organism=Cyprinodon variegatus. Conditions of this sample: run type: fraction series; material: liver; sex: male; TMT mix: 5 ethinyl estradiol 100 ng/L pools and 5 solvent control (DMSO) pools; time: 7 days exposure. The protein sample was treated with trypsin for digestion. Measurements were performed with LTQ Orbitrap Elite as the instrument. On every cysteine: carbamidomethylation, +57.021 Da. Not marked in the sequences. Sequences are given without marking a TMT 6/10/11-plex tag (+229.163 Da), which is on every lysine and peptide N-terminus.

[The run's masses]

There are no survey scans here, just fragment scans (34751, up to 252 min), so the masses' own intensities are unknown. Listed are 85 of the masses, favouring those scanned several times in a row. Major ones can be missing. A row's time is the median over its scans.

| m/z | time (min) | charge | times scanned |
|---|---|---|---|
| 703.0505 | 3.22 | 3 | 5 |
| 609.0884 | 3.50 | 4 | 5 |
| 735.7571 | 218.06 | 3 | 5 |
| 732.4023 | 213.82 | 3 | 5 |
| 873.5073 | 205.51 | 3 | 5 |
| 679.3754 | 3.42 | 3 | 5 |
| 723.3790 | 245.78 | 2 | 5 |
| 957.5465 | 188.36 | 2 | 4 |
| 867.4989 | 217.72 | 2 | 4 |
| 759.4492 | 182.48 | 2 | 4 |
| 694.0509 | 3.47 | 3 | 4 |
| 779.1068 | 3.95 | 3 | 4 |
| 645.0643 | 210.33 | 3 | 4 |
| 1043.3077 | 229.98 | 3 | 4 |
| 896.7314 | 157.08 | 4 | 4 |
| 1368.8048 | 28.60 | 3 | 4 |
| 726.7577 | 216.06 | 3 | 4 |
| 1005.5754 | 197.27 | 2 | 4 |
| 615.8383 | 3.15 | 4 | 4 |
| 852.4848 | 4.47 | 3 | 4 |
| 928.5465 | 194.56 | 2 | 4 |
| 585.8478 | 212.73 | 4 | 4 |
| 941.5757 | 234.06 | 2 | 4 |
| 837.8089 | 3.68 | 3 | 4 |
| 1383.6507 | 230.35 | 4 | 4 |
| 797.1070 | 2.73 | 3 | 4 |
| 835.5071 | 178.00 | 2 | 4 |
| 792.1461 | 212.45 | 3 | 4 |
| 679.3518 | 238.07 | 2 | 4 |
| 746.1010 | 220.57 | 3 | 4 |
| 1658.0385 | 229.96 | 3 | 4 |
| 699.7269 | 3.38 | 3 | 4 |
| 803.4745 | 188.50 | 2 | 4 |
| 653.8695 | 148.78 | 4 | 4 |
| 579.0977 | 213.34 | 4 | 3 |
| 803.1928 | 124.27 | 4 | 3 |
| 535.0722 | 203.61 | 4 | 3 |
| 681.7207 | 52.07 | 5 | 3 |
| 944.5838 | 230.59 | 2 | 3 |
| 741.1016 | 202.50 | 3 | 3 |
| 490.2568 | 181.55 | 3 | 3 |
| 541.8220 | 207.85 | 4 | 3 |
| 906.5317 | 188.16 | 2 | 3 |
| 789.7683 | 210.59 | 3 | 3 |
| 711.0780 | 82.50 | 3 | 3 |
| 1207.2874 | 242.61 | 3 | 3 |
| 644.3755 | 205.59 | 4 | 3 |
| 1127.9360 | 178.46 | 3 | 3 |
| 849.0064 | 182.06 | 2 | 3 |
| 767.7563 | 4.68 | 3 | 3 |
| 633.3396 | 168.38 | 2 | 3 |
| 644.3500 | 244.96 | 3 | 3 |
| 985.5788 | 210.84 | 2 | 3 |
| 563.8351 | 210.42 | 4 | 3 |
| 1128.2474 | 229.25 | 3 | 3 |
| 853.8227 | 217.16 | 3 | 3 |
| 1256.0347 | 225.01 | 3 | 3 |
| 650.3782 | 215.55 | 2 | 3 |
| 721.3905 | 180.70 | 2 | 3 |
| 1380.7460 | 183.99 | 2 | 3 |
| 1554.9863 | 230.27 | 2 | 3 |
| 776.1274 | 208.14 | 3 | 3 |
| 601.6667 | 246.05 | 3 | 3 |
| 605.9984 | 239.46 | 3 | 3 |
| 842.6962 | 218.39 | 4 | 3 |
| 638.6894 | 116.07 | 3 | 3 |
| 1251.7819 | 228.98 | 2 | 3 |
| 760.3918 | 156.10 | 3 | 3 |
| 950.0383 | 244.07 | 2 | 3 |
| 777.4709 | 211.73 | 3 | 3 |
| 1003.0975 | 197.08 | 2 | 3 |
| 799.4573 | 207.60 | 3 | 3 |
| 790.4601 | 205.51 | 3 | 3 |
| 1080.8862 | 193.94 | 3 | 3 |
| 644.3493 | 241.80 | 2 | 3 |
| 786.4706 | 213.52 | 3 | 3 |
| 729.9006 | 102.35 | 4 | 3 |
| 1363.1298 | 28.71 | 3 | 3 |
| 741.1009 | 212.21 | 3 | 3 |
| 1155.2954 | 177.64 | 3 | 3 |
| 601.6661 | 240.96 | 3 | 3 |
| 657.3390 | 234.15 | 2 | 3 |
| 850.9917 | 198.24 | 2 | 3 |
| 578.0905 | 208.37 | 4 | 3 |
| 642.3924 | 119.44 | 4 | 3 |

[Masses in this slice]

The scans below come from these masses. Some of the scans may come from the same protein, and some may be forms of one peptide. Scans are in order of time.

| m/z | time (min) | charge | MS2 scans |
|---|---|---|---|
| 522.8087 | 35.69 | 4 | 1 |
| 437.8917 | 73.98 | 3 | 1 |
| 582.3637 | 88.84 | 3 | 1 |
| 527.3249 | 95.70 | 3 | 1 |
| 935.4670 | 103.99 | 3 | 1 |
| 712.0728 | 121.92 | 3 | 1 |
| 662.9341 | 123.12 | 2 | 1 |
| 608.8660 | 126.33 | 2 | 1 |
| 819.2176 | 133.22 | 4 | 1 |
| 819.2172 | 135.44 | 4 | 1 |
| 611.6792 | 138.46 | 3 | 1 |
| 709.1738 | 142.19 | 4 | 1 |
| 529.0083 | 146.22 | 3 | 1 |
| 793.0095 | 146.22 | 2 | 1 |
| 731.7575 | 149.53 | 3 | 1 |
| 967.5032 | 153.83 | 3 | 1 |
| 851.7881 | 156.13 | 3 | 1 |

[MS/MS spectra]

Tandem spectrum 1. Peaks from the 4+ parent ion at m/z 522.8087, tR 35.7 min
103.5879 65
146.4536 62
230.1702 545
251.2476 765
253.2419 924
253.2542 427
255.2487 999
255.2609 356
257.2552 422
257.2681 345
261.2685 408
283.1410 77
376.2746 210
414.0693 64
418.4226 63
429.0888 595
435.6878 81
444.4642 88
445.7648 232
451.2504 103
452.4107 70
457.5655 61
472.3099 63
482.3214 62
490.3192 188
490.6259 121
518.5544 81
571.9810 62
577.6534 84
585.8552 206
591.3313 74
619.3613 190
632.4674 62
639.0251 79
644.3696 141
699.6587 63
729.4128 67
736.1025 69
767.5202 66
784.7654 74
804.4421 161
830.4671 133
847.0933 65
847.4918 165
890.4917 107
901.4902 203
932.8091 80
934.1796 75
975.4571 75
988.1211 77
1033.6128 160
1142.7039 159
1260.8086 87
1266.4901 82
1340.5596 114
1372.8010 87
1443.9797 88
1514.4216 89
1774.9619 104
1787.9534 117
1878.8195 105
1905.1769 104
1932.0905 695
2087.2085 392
Rank 1: RQTTGGKPGQENK (probable)
Source protein: Y box binding protein 1 (A0A3Q2DM49)
Annotated peaks: 230.1702 cleaved tag; 376.2746 y1; 585.8552 b7-NH3 2+; 901.4902 y6; 619.3613 y3; 490.3192 y2; 804.4421 y5; 830.4671 b6; 490.6259 b10 3+; 451.2504 y6 2+; 1372.8010 y9; 518.5544 parent-NH3 4+; 729.4128 y4-H2O; 472.3099 y2-H2O

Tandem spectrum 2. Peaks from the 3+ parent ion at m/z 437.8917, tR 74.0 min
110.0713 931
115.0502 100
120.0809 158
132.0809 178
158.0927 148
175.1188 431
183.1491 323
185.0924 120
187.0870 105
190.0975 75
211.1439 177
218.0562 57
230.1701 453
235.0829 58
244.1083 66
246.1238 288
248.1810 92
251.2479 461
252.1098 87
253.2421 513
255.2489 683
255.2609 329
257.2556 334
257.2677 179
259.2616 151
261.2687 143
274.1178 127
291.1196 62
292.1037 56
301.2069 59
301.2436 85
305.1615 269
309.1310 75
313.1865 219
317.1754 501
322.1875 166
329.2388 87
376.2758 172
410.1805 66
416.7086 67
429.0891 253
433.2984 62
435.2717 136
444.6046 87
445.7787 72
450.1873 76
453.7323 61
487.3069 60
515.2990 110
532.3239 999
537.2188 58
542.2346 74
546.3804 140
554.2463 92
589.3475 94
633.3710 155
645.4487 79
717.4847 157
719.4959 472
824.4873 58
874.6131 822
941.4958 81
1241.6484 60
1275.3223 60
Rank 1: none found

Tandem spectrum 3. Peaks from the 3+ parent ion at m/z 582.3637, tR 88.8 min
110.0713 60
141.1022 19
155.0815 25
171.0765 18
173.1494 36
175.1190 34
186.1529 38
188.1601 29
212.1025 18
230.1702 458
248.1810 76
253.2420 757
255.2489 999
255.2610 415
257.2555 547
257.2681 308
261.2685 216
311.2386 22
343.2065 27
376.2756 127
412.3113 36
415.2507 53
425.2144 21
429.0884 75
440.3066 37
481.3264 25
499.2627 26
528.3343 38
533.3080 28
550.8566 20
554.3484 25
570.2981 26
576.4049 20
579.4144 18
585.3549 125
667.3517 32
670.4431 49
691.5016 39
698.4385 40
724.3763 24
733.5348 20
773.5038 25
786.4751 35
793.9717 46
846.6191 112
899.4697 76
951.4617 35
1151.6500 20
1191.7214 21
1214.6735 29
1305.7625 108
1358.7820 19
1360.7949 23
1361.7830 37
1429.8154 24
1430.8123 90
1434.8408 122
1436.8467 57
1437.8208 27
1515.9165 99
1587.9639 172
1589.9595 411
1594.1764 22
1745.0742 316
Rank 1: PINTEDLKK (likely)
Source protein: Cytochrome P450 4V2 (A0A3Q2E6G6), if the peptide is right
Annotated peaks: 230.1702 cleaved tag; 1745.0742 parent; 376.2756 y1; 846.6191 y3; 1305.7625 y7; 899.4697 b6; 440.3066 b2; 412.3113 a2; 554.3484 b3; 481.3264 y4 2+; 1191.7214 y6; 733.5348 y2

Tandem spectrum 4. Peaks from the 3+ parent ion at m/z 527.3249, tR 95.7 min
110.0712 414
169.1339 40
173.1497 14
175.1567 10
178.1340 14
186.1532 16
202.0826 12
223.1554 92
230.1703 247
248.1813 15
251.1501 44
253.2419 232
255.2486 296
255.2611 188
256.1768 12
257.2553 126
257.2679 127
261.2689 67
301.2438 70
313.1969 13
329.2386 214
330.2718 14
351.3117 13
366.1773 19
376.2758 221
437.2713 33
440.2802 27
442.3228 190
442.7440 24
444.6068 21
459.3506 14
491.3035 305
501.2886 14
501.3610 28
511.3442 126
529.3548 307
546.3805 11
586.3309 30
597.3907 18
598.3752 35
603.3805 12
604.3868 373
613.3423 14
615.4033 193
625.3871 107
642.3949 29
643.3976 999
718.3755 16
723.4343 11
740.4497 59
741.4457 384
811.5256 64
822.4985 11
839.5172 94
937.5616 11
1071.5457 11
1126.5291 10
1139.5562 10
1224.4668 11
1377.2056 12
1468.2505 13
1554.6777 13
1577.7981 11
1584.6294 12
Rank 1: VLSNPVHLDK (confident)
Source protein: Cytochrome P450 4V2 (A0A3Q2E6G6)
Annotated peaks: 643.3976 b4; 110.0712 immonium H; 741.4457 y4; 604.3868 y3; 529.3548 b3; 491.3035 y2; 230.1703 cleaved tag; 376.2758 y1; 329.2386 b1; 615.4033 a4; 442.3228 b2; 511.3442 b3-H2O; 625.3871 b4-H2O; 839.5172 b6; 223.1554 internal HL-CO; 301.2438 a1; 811.5256 a6; 740.4497 b5; 251.1501 internal HL; 501.3610 a3; 366.1773 internal HLD; 202.0826 internal SN; 723.4343 y4-H2O; 937.5616 y6; 822.4985 b6-NH3

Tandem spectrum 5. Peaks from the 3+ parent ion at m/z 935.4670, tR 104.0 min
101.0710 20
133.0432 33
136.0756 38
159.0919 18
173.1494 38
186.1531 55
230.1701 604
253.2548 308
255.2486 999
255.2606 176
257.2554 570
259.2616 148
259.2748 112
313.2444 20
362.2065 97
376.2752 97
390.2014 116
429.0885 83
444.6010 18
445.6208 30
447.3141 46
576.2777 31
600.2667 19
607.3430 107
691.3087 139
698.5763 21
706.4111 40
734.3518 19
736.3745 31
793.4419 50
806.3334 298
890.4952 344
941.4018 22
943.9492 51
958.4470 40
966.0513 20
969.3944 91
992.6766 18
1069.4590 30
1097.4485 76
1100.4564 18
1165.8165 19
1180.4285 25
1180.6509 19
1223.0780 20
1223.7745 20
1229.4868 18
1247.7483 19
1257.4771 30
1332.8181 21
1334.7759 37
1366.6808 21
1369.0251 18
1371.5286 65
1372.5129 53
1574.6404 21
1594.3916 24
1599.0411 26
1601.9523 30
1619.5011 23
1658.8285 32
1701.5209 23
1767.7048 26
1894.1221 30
Rank 1: CWDDYQCNVSKPSVCAK (confident)
Source protein: Ladderlectin-like (A0A3Q2D576)
Annotated peaks: 230.1701 cleaved tag; 890.4952 y6; 806.3334 b4; 691.3087 b3; 390.2014 b1; 607.3430 y3; 376.2752 y1; 362.2065 a1; 969.3944 b5; 1097.4485 b6; 1371.5286 b8; 793.4419 y5; 447.3141 y2; 706.4111 y4; 136.0756 immonium Y; 1334.7759 y8; 133.0432 immonium C(cam); 576.2777 b2; 1069.4590 a6; 1257.4771 b7; 941.4018 a5; 101.0710 immonium Q; 1247.7483 y7; 159.0919 immonium W; 1229.4868 a7

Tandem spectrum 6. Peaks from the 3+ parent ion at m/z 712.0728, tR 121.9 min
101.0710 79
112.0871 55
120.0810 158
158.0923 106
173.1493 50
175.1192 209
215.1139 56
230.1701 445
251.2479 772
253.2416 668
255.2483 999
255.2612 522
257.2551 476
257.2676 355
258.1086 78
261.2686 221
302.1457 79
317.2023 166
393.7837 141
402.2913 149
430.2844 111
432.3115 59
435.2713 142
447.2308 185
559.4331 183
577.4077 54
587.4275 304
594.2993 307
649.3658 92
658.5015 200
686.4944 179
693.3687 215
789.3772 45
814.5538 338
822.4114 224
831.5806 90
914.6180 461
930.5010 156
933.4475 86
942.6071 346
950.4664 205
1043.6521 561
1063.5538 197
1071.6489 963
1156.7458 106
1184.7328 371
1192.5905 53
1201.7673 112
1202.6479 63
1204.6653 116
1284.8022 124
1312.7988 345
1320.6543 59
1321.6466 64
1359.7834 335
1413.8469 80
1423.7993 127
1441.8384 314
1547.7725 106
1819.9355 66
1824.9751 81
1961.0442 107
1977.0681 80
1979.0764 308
Rank 1: KVQQELQEVFGASGR (confident)
Source protein: Cytochrome P450 4V2 (A0A3Q2E6G6)
Annotated peaks: 1071.6489 b5; 914.6180 a4; 230.1701 cleaved tag; 1184.7328 b6; 942.6071 b4; 1312.7988 b7; 814.5538 b3; 1441.8384 b8; 594.2993 y6; 587.4275 b1; 822.4114 y8; 693.3687 y7; 175.1192 y1; 950.4664 y9; 658.5015 a2; 1063.5538 y10; 447.2308 y5; 559.4331 a1; 686.4944 b2; 120.0810 immonium F; 1284.8022 a7; 1547.7725 y14; 1156.7458 a6; 158.0923 y1-NH3; 933.4475 y9-NH3; 1413.8469 a8; 101.0710 immonium Q; 302.1457 y3-NH3; 1321.6466 y12 iso1; 1320.6543 y12; 215.1139 y2-NH3; 112.0871 immonium R-NH3; 1192.5905 y11

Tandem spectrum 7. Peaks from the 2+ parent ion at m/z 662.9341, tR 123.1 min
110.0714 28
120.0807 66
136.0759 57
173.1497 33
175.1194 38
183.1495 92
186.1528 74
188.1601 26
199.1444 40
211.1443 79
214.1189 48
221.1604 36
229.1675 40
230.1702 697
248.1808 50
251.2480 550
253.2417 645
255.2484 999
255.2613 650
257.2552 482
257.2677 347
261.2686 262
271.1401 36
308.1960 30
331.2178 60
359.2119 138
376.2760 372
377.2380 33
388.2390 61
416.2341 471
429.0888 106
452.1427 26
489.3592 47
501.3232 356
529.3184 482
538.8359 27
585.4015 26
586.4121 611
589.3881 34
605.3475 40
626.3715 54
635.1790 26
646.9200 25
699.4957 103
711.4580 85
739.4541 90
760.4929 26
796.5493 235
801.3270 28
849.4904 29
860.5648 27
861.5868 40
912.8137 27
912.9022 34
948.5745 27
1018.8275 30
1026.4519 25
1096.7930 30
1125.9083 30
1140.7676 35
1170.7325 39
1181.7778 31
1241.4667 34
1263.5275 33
Rank 1: EGIPLPIK (confident)
Source protein: Large ribosomal subunit protein uL11 (A0A3Q2G165)
Annotated peaks: 230.1702 cleaved tag; 586.4121 y3; 529.3184 b3; 416.2341 b2; 376.2760 y1; 501.3232 a3; 796.5493 y5; 359.2119 b1; 699.4957 y4; 739.4541 b5; 711.4580 a5; 388.2390 a2; 331.2178 a1; 626.3715 b4; 489.3592 y2; 308.1960 internal PLP

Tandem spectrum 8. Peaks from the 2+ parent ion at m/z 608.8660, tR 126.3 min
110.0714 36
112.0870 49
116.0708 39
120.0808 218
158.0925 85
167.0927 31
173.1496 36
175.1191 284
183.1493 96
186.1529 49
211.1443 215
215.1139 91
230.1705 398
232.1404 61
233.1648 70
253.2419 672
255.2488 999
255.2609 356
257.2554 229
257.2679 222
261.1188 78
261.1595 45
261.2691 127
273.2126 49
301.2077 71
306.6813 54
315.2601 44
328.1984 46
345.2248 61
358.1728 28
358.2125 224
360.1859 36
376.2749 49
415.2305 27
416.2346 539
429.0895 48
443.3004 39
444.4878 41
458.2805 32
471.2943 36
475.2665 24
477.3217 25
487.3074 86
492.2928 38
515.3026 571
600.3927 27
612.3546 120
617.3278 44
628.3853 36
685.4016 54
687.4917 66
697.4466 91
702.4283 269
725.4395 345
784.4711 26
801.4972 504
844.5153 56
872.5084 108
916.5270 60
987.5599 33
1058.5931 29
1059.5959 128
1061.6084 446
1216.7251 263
Rank 1: ADVPLFIGR (confident)
Source protein: Factor XIIa inhibitor-like (A0A3Q2CRW5)
Annotated peaks: 515.3026 b3; 416.2346 b2; 801.4972 y7; 230.1705 cleaved tag; 725.4395 b5; 175.1191 y1; 702.4283 y6; 1216.7251 parent; 358.2125 internal PLF; 120.0808 immonium F; 612.3546 b4; 872.5084 b6; 215.1139 y2-NH3; 697.4466 a5; 487.3074 a3; 158.0925 y1-NH3; 301.2077 b1; 232.1404 y2; 345.2248 y3; 916.5270 y8; 844.5153 a6; 685.4016 y6-NH3; 112.0870 immonium R-NH3; 273.2126 a1; 328.1984 y3-NH3; 492.2928 y4; 471.2943 internal PLFI; 784.4711 y7-NH3; 475.2665 y4-NH3

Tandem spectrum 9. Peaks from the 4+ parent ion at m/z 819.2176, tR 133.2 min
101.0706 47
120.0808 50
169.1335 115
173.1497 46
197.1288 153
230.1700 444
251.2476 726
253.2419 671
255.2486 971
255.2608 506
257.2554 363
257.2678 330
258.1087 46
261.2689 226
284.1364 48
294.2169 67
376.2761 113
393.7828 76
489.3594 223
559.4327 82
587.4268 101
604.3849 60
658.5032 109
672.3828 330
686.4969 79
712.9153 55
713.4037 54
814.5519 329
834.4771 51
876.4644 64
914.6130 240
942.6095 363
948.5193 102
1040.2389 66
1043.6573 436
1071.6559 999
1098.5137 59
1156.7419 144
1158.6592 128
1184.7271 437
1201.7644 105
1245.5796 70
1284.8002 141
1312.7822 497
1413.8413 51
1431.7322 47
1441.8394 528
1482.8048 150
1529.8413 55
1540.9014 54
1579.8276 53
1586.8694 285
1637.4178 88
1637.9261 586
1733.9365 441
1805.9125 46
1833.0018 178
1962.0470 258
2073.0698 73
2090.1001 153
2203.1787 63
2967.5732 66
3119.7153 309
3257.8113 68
Relative to scan 6, this peptide measures about 1139.64 Da heavier. The peaks in common include that scan's b1, b2, b3, b4, b5, b6, b7 and b8. Shifted by that mass: scan 6's y5 to 1586.8694 (y13 here), y6 to 1733.9365 (y14 here), y7 to 1833.0018 (y15 here), y8 to 1962.0470 (y16 here), y9 to 2090.1001 (y17 here).
Rank 1: KVQQELQEVFGASGRPINTEDLK (confident)
Source protein: Cytochrome P450 4V2 (A0A3Q2E6G6)
Annotated peaks: 1071.6559 b5; 1441.8394 b8; 1312.7822 b7; 230.1700 cleaved tag; 1733.9365 y14; 1184.7271 b6; 1043.6573 a5; 942.6095 b4; 814.5519 b3; 1586.8694 y13; 1962.0470 y16; 914.6130 a4; 489.3594 y2; 1833.0018 y15; 2090.1001 y17; 1156.7419 a6; 1284.8002 a7; 1158.6592 y8; 376.2761 y1; 658.5032 a2; 948.5193 y6; 587.4268 b1; 1637.4178 parent 2+; 559.4327 a1; 686.4969 b2; 2073.0698 y17-NH3; 294.2169 b1 2+; 2203.1787 y18; 604.3849 y3; 1529.8413 y12; 712.9153 b8-NH3 2+; 1540.9014 b9; 834.4771 y5; 1413.8413 a8; 120.0808 immonium F; 101.0706 immonium Q; 258.1087 internal QE

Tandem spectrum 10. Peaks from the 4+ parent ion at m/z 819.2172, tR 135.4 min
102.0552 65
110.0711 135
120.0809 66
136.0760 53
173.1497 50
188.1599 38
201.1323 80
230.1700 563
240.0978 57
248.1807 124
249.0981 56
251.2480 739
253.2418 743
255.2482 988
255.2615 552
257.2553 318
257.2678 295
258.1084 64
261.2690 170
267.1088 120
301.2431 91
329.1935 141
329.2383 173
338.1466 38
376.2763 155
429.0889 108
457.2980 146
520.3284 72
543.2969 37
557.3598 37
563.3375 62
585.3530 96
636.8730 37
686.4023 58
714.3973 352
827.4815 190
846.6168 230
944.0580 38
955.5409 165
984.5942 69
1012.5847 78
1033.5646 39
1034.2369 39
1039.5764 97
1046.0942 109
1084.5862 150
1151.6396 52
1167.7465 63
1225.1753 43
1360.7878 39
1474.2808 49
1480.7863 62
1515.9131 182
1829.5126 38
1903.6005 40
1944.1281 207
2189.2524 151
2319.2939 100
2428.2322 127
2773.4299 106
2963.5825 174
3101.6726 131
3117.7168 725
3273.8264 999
Rank 1: VQQELQEVFGASGRPINTEDLKK (confident)
Source protein: Cytochrome P450 4V2 (A0A3Q2E6G6)
Annotated peaks: 3273.8264 parent; 230.1700 cleaved tag; 714.3973 b4; 846.6168 y3; 1944.1281 y14; 827.4815 b5; 1515.9131 y9; 329.2383 b1; 955.5409 b6; 376.2763 y1; 1084.5862 b7; 457.2980 b2; 2428.2322 b20; 1046.0942 y15 2+; 2319.2939 y17; 585.3530 b3; 301.2431 a1; 120.0809 immonium F; 102.0552 immonium E; 686.4023 a4; 1151.6396 y17-NH3 2+; 944.0580 y13 2+; 557.3598 a3

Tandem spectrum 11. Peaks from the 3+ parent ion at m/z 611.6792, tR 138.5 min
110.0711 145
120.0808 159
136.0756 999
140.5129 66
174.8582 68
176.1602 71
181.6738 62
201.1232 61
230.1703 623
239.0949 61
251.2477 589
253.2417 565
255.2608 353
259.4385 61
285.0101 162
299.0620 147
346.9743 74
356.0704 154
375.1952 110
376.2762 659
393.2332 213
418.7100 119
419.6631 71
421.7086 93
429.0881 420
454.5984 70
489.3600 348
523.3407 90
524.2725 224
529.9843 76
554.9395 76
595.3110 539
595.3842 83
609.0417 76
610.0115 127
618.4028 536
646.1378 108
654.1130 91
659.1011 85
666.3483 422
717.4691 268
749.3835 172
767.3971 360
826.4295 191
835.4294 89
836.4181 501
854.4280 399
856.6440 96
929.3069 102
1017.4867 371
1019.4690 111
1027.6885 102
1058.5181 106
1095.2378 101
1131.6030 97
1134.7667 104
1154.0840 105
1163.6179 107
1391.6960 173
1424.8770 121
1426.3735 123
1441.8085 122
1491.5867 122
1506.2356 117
Rank 1: YMAATSYVVELK (confident)
Source protein: Factor XIIa inhibitor-like (A0A3Q2CRW5)
Annotated peaks: 136.0756 immonium Y; 376.2762 y1; 230.1703 cleaved tag; 595.3110 b3; 618.4028 y3; 836.4181 b6-H2O; 666.3483 b4; 854.4280 b6; 1017.4867 b7; 767.3971 b5; 489.3600 y2; 717.4691 y4; 524.2725 b2; 393.2332 b1; 826.4295 a6; 749.3835 b5-H2O

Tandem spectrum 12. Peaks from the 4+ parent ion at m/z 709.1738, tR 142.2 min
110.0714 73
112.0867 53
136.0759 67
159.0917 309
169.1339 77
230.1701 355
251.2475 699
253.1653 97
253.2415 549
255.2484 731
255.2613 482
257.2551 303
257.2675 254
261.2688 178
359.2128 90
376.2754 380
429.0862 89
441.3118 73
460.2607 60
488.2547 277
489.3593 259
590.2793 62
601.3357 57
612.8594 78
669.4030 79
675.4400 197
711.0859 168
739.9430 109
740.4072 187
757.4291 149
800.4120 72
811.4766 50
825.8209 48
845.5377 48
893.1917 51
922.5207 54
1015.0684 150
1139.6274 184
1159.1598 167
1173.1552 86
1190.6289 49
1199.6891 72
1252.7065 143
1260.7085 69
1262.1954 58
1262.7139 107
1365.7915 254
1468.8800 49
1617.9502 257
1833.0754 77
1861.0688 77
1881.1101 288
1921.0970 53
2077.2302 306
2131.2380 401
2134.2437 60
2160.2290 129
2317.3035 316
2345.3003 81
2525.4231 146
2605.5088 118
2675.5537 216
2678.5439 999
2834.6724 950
Rank 1: EEIRPVGELILRPEQGIWIK (confident)
Source protein: Cytochrome P450 4V2 (A0A3Q2E6G6)
Annotated peaks: 376.2754 y1; 230.1701 cleaved tag; 2317.3035 a18; 159.0917 immonium W; 2077.2302 y16; 1881.1101 y14; 488.2547 b2; 489.3593 y2; 1617.9502 b12-NH3; 1365.7915 b10; 675.4400 y3; 740.4072 b4-NH3; 1139.6274 b8; 1015.0684 b16-NH3 2+; 757.4291 b4; 1252.7065 b9; 739.9430 b11 2+; 359.2128 b1; 1173.1552 b18 2+; 2345.3003 b18; 669.4030 y9-H2O 2+; 1861.0688 b14; 1833.0754 a14; 1199.6891 y8; 460.2607 a2; 601.3357 b3; 922.5207 b14-NH3 2+; 112.0867 immonium R-NH3; 1468.8800 y10; 825.8209 y19 3+; 845.5377 y5

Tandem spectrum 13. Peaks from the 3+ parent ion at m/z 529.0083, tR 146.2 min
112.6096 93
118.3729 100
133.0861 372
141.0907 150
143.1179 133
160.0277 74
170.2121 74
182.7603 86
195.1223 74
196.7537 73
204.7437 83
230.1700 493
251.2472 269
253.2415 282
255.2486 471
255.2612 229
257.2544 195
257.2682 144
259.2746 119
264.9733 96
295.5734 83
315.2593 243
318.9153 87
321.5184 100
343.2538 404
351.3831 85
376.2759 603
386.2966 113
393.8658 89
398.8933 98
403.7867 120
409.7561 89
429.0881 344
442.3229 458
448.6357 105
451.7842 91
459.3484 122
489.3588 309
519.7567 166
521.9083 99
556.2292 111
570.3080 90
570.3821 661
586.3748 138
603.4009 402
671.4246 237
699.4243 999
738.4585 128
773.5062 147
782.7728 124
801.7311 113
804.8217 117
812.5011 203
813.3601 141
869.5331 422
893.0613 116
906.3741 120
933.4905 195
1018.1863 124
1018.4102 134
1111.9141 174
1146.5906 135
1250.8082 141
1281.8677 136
Rank 1: LVQELGLNLK (confident)
Source protein: Persulfide dioxygenase ETHE1, mitochondrial (ETHE1, A0A3Q2D3Q1)
Annotated peaks: 699.4243 b4; 570.3821 b3; 376.2759 y1; 230.1700 cleaved tag; 442.3229 b2; 869.5331 b6; 343.2538 b1; 603.4009 y3; 489.3588 y2; 315.2593 a1; 671.4246 a4; 812.5011 b5; 773.5062 y5; 586.3748 y3-NH3

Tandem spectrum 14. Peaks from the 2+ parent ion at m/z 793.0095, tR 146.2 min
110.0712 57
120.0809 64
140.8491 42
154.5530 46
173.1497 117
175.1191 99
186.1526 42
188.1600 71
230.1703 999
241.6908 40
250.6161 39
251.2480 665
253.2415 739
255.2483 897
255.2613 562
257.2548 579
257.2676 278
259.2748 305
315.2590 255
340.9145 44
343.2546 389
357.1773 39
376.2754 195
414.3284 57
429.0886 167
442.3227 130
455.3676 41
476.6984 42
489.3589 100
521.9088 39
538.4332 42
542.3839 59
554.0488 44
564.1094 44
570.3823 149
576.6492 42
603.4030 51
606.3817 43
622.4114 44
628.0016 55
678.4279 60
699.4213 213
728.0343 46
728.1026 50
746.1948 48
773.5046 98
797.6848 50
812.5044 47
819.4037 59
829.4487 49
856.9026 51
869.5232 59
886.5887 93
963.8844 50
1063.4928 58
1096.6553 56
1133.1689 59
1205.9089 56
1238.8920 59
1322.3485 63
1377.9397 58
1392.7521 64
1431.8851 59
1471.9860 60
Same neutral mass as scan 13, in a different charge state and at about the same time. Recurring here: scan 13's b3, b4, b5, b6, y1, y2, y3 and y5.
Rank 1: LVQELGLNLK (confident)
Source protein: Persulfide dioxygenase ETHE1, mitochondrial (ETHE1, A0A3Q2D3Q1)
Annotated peaks: 230.1703 cleaved tag; 343.2546 b1; 315.2590 a1; 699.4213 b4; 376.2754 y1; 570.3823 b3; 442.3227 b2; 489.3589 y2; 773.5046 y5; 886.5887 y6; 869.5232 b6; 542.3839 a3; 414.3284 a2; 1096.6553 b8; 603.4030 y3; 812.5044 b5; 357.1773 internal VQE

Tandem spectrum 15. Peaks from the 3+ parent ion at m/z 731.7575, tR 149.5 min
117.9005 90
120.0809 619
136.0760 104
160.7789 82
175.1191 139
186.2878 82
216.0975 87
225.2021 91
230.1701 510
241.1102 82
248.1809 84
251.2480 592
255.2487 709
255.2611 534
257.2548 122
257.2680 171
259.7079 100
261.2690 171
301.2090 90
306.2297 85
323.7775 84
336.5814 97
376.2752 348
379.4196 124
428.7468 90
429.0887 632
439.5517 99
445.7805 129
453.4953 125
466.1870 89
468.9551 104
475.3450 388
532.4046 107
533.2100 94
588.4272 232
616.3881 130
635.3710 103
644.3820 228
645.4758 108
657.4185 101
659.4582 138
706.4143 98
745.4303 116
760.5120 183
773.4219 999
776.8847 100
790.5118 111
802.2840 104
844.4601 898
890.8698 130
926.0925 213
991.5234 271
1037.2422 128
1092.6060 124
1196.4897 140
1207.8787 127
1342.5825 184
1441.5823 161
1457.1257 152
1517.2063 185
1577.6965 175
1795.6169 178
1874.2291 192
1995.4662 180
Rank 1: ALTEEAFNTQVTALVK (confident)
Source protein: Nardilysin a (N-arginine dibasic convertase) (A0A3Q2D5W2)
Annotated peaks: 773.4219 b5; 844.4601 b6; 120.0809 immonium F; 230.1701 cleaved tag; 475.3450 y2; 376.2752 y1; 991.5234 b7; 588.4272 y3; 644.3820 b4; 760.5120 y5; 659.4582 y4; 616.3881 a4; 745.4303 a5; 301.2090 b1

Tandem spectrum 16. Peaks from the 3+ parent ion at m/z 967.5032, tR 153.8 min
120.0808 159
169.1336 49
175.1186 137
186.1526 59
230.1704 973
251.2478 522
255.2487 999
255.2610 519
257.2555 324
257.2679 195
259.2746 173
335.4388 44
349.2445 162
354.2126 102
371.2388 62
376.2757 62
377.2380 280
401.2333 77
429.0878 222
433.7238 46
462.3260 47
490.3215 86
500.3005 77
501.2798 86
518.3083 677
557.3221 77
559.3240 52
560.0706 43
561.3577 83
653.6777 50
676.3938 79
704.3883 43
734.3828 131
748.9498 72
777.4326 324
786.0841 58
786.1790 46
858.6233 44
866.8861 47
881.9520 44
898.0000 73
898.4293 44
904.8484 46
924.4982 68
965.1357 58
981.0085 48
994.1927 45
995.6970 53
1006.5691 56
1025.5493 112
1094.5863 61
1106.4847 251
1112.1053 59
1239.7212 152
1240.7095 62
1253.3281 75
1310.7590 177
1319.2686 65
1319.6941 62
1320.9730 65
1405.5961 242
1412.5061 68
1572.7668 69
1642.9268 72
Rank 1: FIATDFTLKPSDCPDTDFPVR (confident)
Source protein: Nardilysin a (N-arginine dibasic convertase) (A0A3Q2D5W2)
Annotated peaks: 230.1704 cleaved tag; 518.3083 y4; 777.4326 b5; 377.2380 b1; 1106.4847 y9; 1405.5961 y12; 349.2445 a1; 120.0808 immonium F; 175.1186 y1; 734.3828 y6; 1025.5493 b7; 354.2126 y3-NH3; 490.3215 b2; 501.2798 y4-NH3; 561.3577 b3; 500.3005 y4-H2O; 898.0000 b12 2+; 924.4982 b6; 371.2388 y3; 462.3260 a2

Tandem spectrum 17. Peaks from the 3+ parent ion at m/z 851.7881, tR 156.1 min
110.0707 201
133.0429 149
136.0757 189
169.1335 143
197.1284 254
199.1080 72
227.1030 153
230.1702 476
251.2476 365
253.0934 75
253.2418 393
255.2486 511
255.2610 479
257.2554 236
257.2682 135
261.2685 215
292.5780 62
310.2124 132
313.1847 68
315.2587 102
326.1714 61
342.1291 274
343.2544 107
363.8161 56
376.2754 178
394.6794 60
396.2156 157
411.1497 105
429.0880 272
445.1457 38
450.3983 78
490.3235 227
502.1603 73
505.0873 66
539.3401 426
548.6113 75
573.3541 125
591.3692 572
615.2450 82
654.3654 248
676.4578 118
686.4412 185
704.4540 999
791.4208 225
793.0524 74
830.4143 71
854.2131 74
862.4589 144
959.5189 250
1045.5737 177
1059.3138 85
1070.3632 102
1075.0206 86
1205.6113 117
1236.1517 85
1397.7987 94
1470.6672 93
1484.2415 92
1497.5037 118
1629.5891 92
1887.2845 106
Rank 1: IFTLPEDCLLYPAHDYK (confident)
Source protein: Persulfide dioxygenase ETHE1, mitochondrial (ETHE1, A0A3Q2D3Q1)
Annotated peaks: 704.4540 b4; 591.3692 b3; 230.1702 cleaved tag; 539.3401 y2; 342.1291 internal PED; 959.5189 y6; 654.3654 y3; 490.3235 b2; 791.4208 y4; 110.0707 immonium H; 136.0757 immonium Y; 686.4412 b4-H2O; 376.2754 y1; 1045.5737 b7; 396.2156 y4 2+; 227.1030 internal PE; 133.0429 immonium C(cam); 862.4589 y5; 573.3541 b3-H2O; 676.4578 a4; 1205.6113 b8; 343.2544 b1; 315.2587 a1; 615.2450 internal PEDCL; 253.0934 internal HD; 502.1603 internal PEDC; 199.1080 internal PE-CO

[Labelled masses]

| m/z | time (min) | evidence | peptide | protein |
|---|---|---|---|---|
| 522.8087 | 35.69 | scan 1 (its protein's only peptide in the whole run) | RQTTGGKPGQENK | Y box binding protein 1 (A0A3Q2DM49) (rests on one peptide) |
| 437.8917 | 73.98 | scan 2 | unknown | - |
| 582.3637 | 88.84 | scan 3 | PINTEDLKK (uncertain) | Cytochrome P450 4V2 (A0A3Q2E6G6), if the peptide is right |
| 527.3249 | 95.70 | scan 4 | VLSNPVHLDK | Cytochrome P450 4V2 (A0A3Q2E6G6) |
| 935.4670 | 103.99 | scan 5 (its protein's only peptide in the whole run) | CWDDYQCNVSKPSVCAK | Ladderlectin-like (A0A3Q2D576) (rests on one peptide) |
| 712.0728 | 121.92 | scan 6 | KVQQELQEVFGASGR | Cytochrome P450 4V2 (A0A3Q2E6G6) |
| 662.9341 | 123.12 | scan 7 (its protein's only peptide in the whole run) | EGIPLPIK | Large ribosomal subunit protein uL11 (A0A3Q2G165) (rests on one peptide) |
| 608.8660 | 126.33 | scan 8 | ADVPLFIGR | Factor XIIa inhibitor-like (A0A3Q2CRW5) |
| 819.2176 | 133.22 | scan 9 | KVQQELQEVFGASGRPINTEDLK | Cytochrome P450 4V2 (A0A3Q2E6G6) |
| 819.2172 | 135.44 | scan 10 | VQQELQEVFGASGRPINTEDLKK | Cytochrome P450 4V2 (A0A3Q2E6G6) |
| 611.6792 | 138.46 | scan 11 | YMAATSYVVELK | Factor XIIa inhibitor-like (A0A3Q2CRW5) |
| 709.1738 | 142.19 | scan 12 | EEIRPVGELILRPEQGIWIK | Cytochrome P450 4V2 (A0A3Q2E6G6) |
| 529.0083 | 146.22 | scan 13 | LVQELGLNLK | ETHE1 |
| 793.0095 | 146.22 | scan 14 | LVQELGLNLK | ETHE1 |
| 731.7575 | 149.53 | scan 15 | ALTEEAFNTQVTALVK | Nardilysin a (N-arginine dibasic convertase) (A0A3Q2D5W2) |
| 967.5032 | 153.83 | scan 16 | FIATDFTLKPSDCPDTDFPVR | Nardilysin a (N-arginine dibasic convertase) (A0A3Q2D5W2) |
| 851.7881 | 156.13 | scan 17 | IFTLPEDCLLYPAHDYK | ETHE1 |

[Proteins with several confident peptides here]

- Scans 4, 6, 9, 10 and 12: 5 peptides of Cytochrome P450 4V2 (A0A3Q2E6G6). These scans cover residues 104-113, 343-366 and 486-505 of its 514 residues. Scan 3 may belong here too.
- Scans 8 and 11: 2 peptides of Factor XIIa inhibitor-like (A0A3Q2CRW5). These scans cover residues 429-440 and 586-594 of its 598 residues.
- Scans 13, 14 and 17: 2 peptides of Persulfide dioxygenase ETHE1, mitochondrial (ETHE1, A0A3Q2D3Q1). These scans cover residues 73-82 and 191-207 of its 261 residues.
- Scans 15 and 16: 2 peptides of Nardilysin a (N-arginine dibasic convertase) (A0A3Q2D5W2). These scans cover residues 587-607 and 933-948 of its 1086 residues.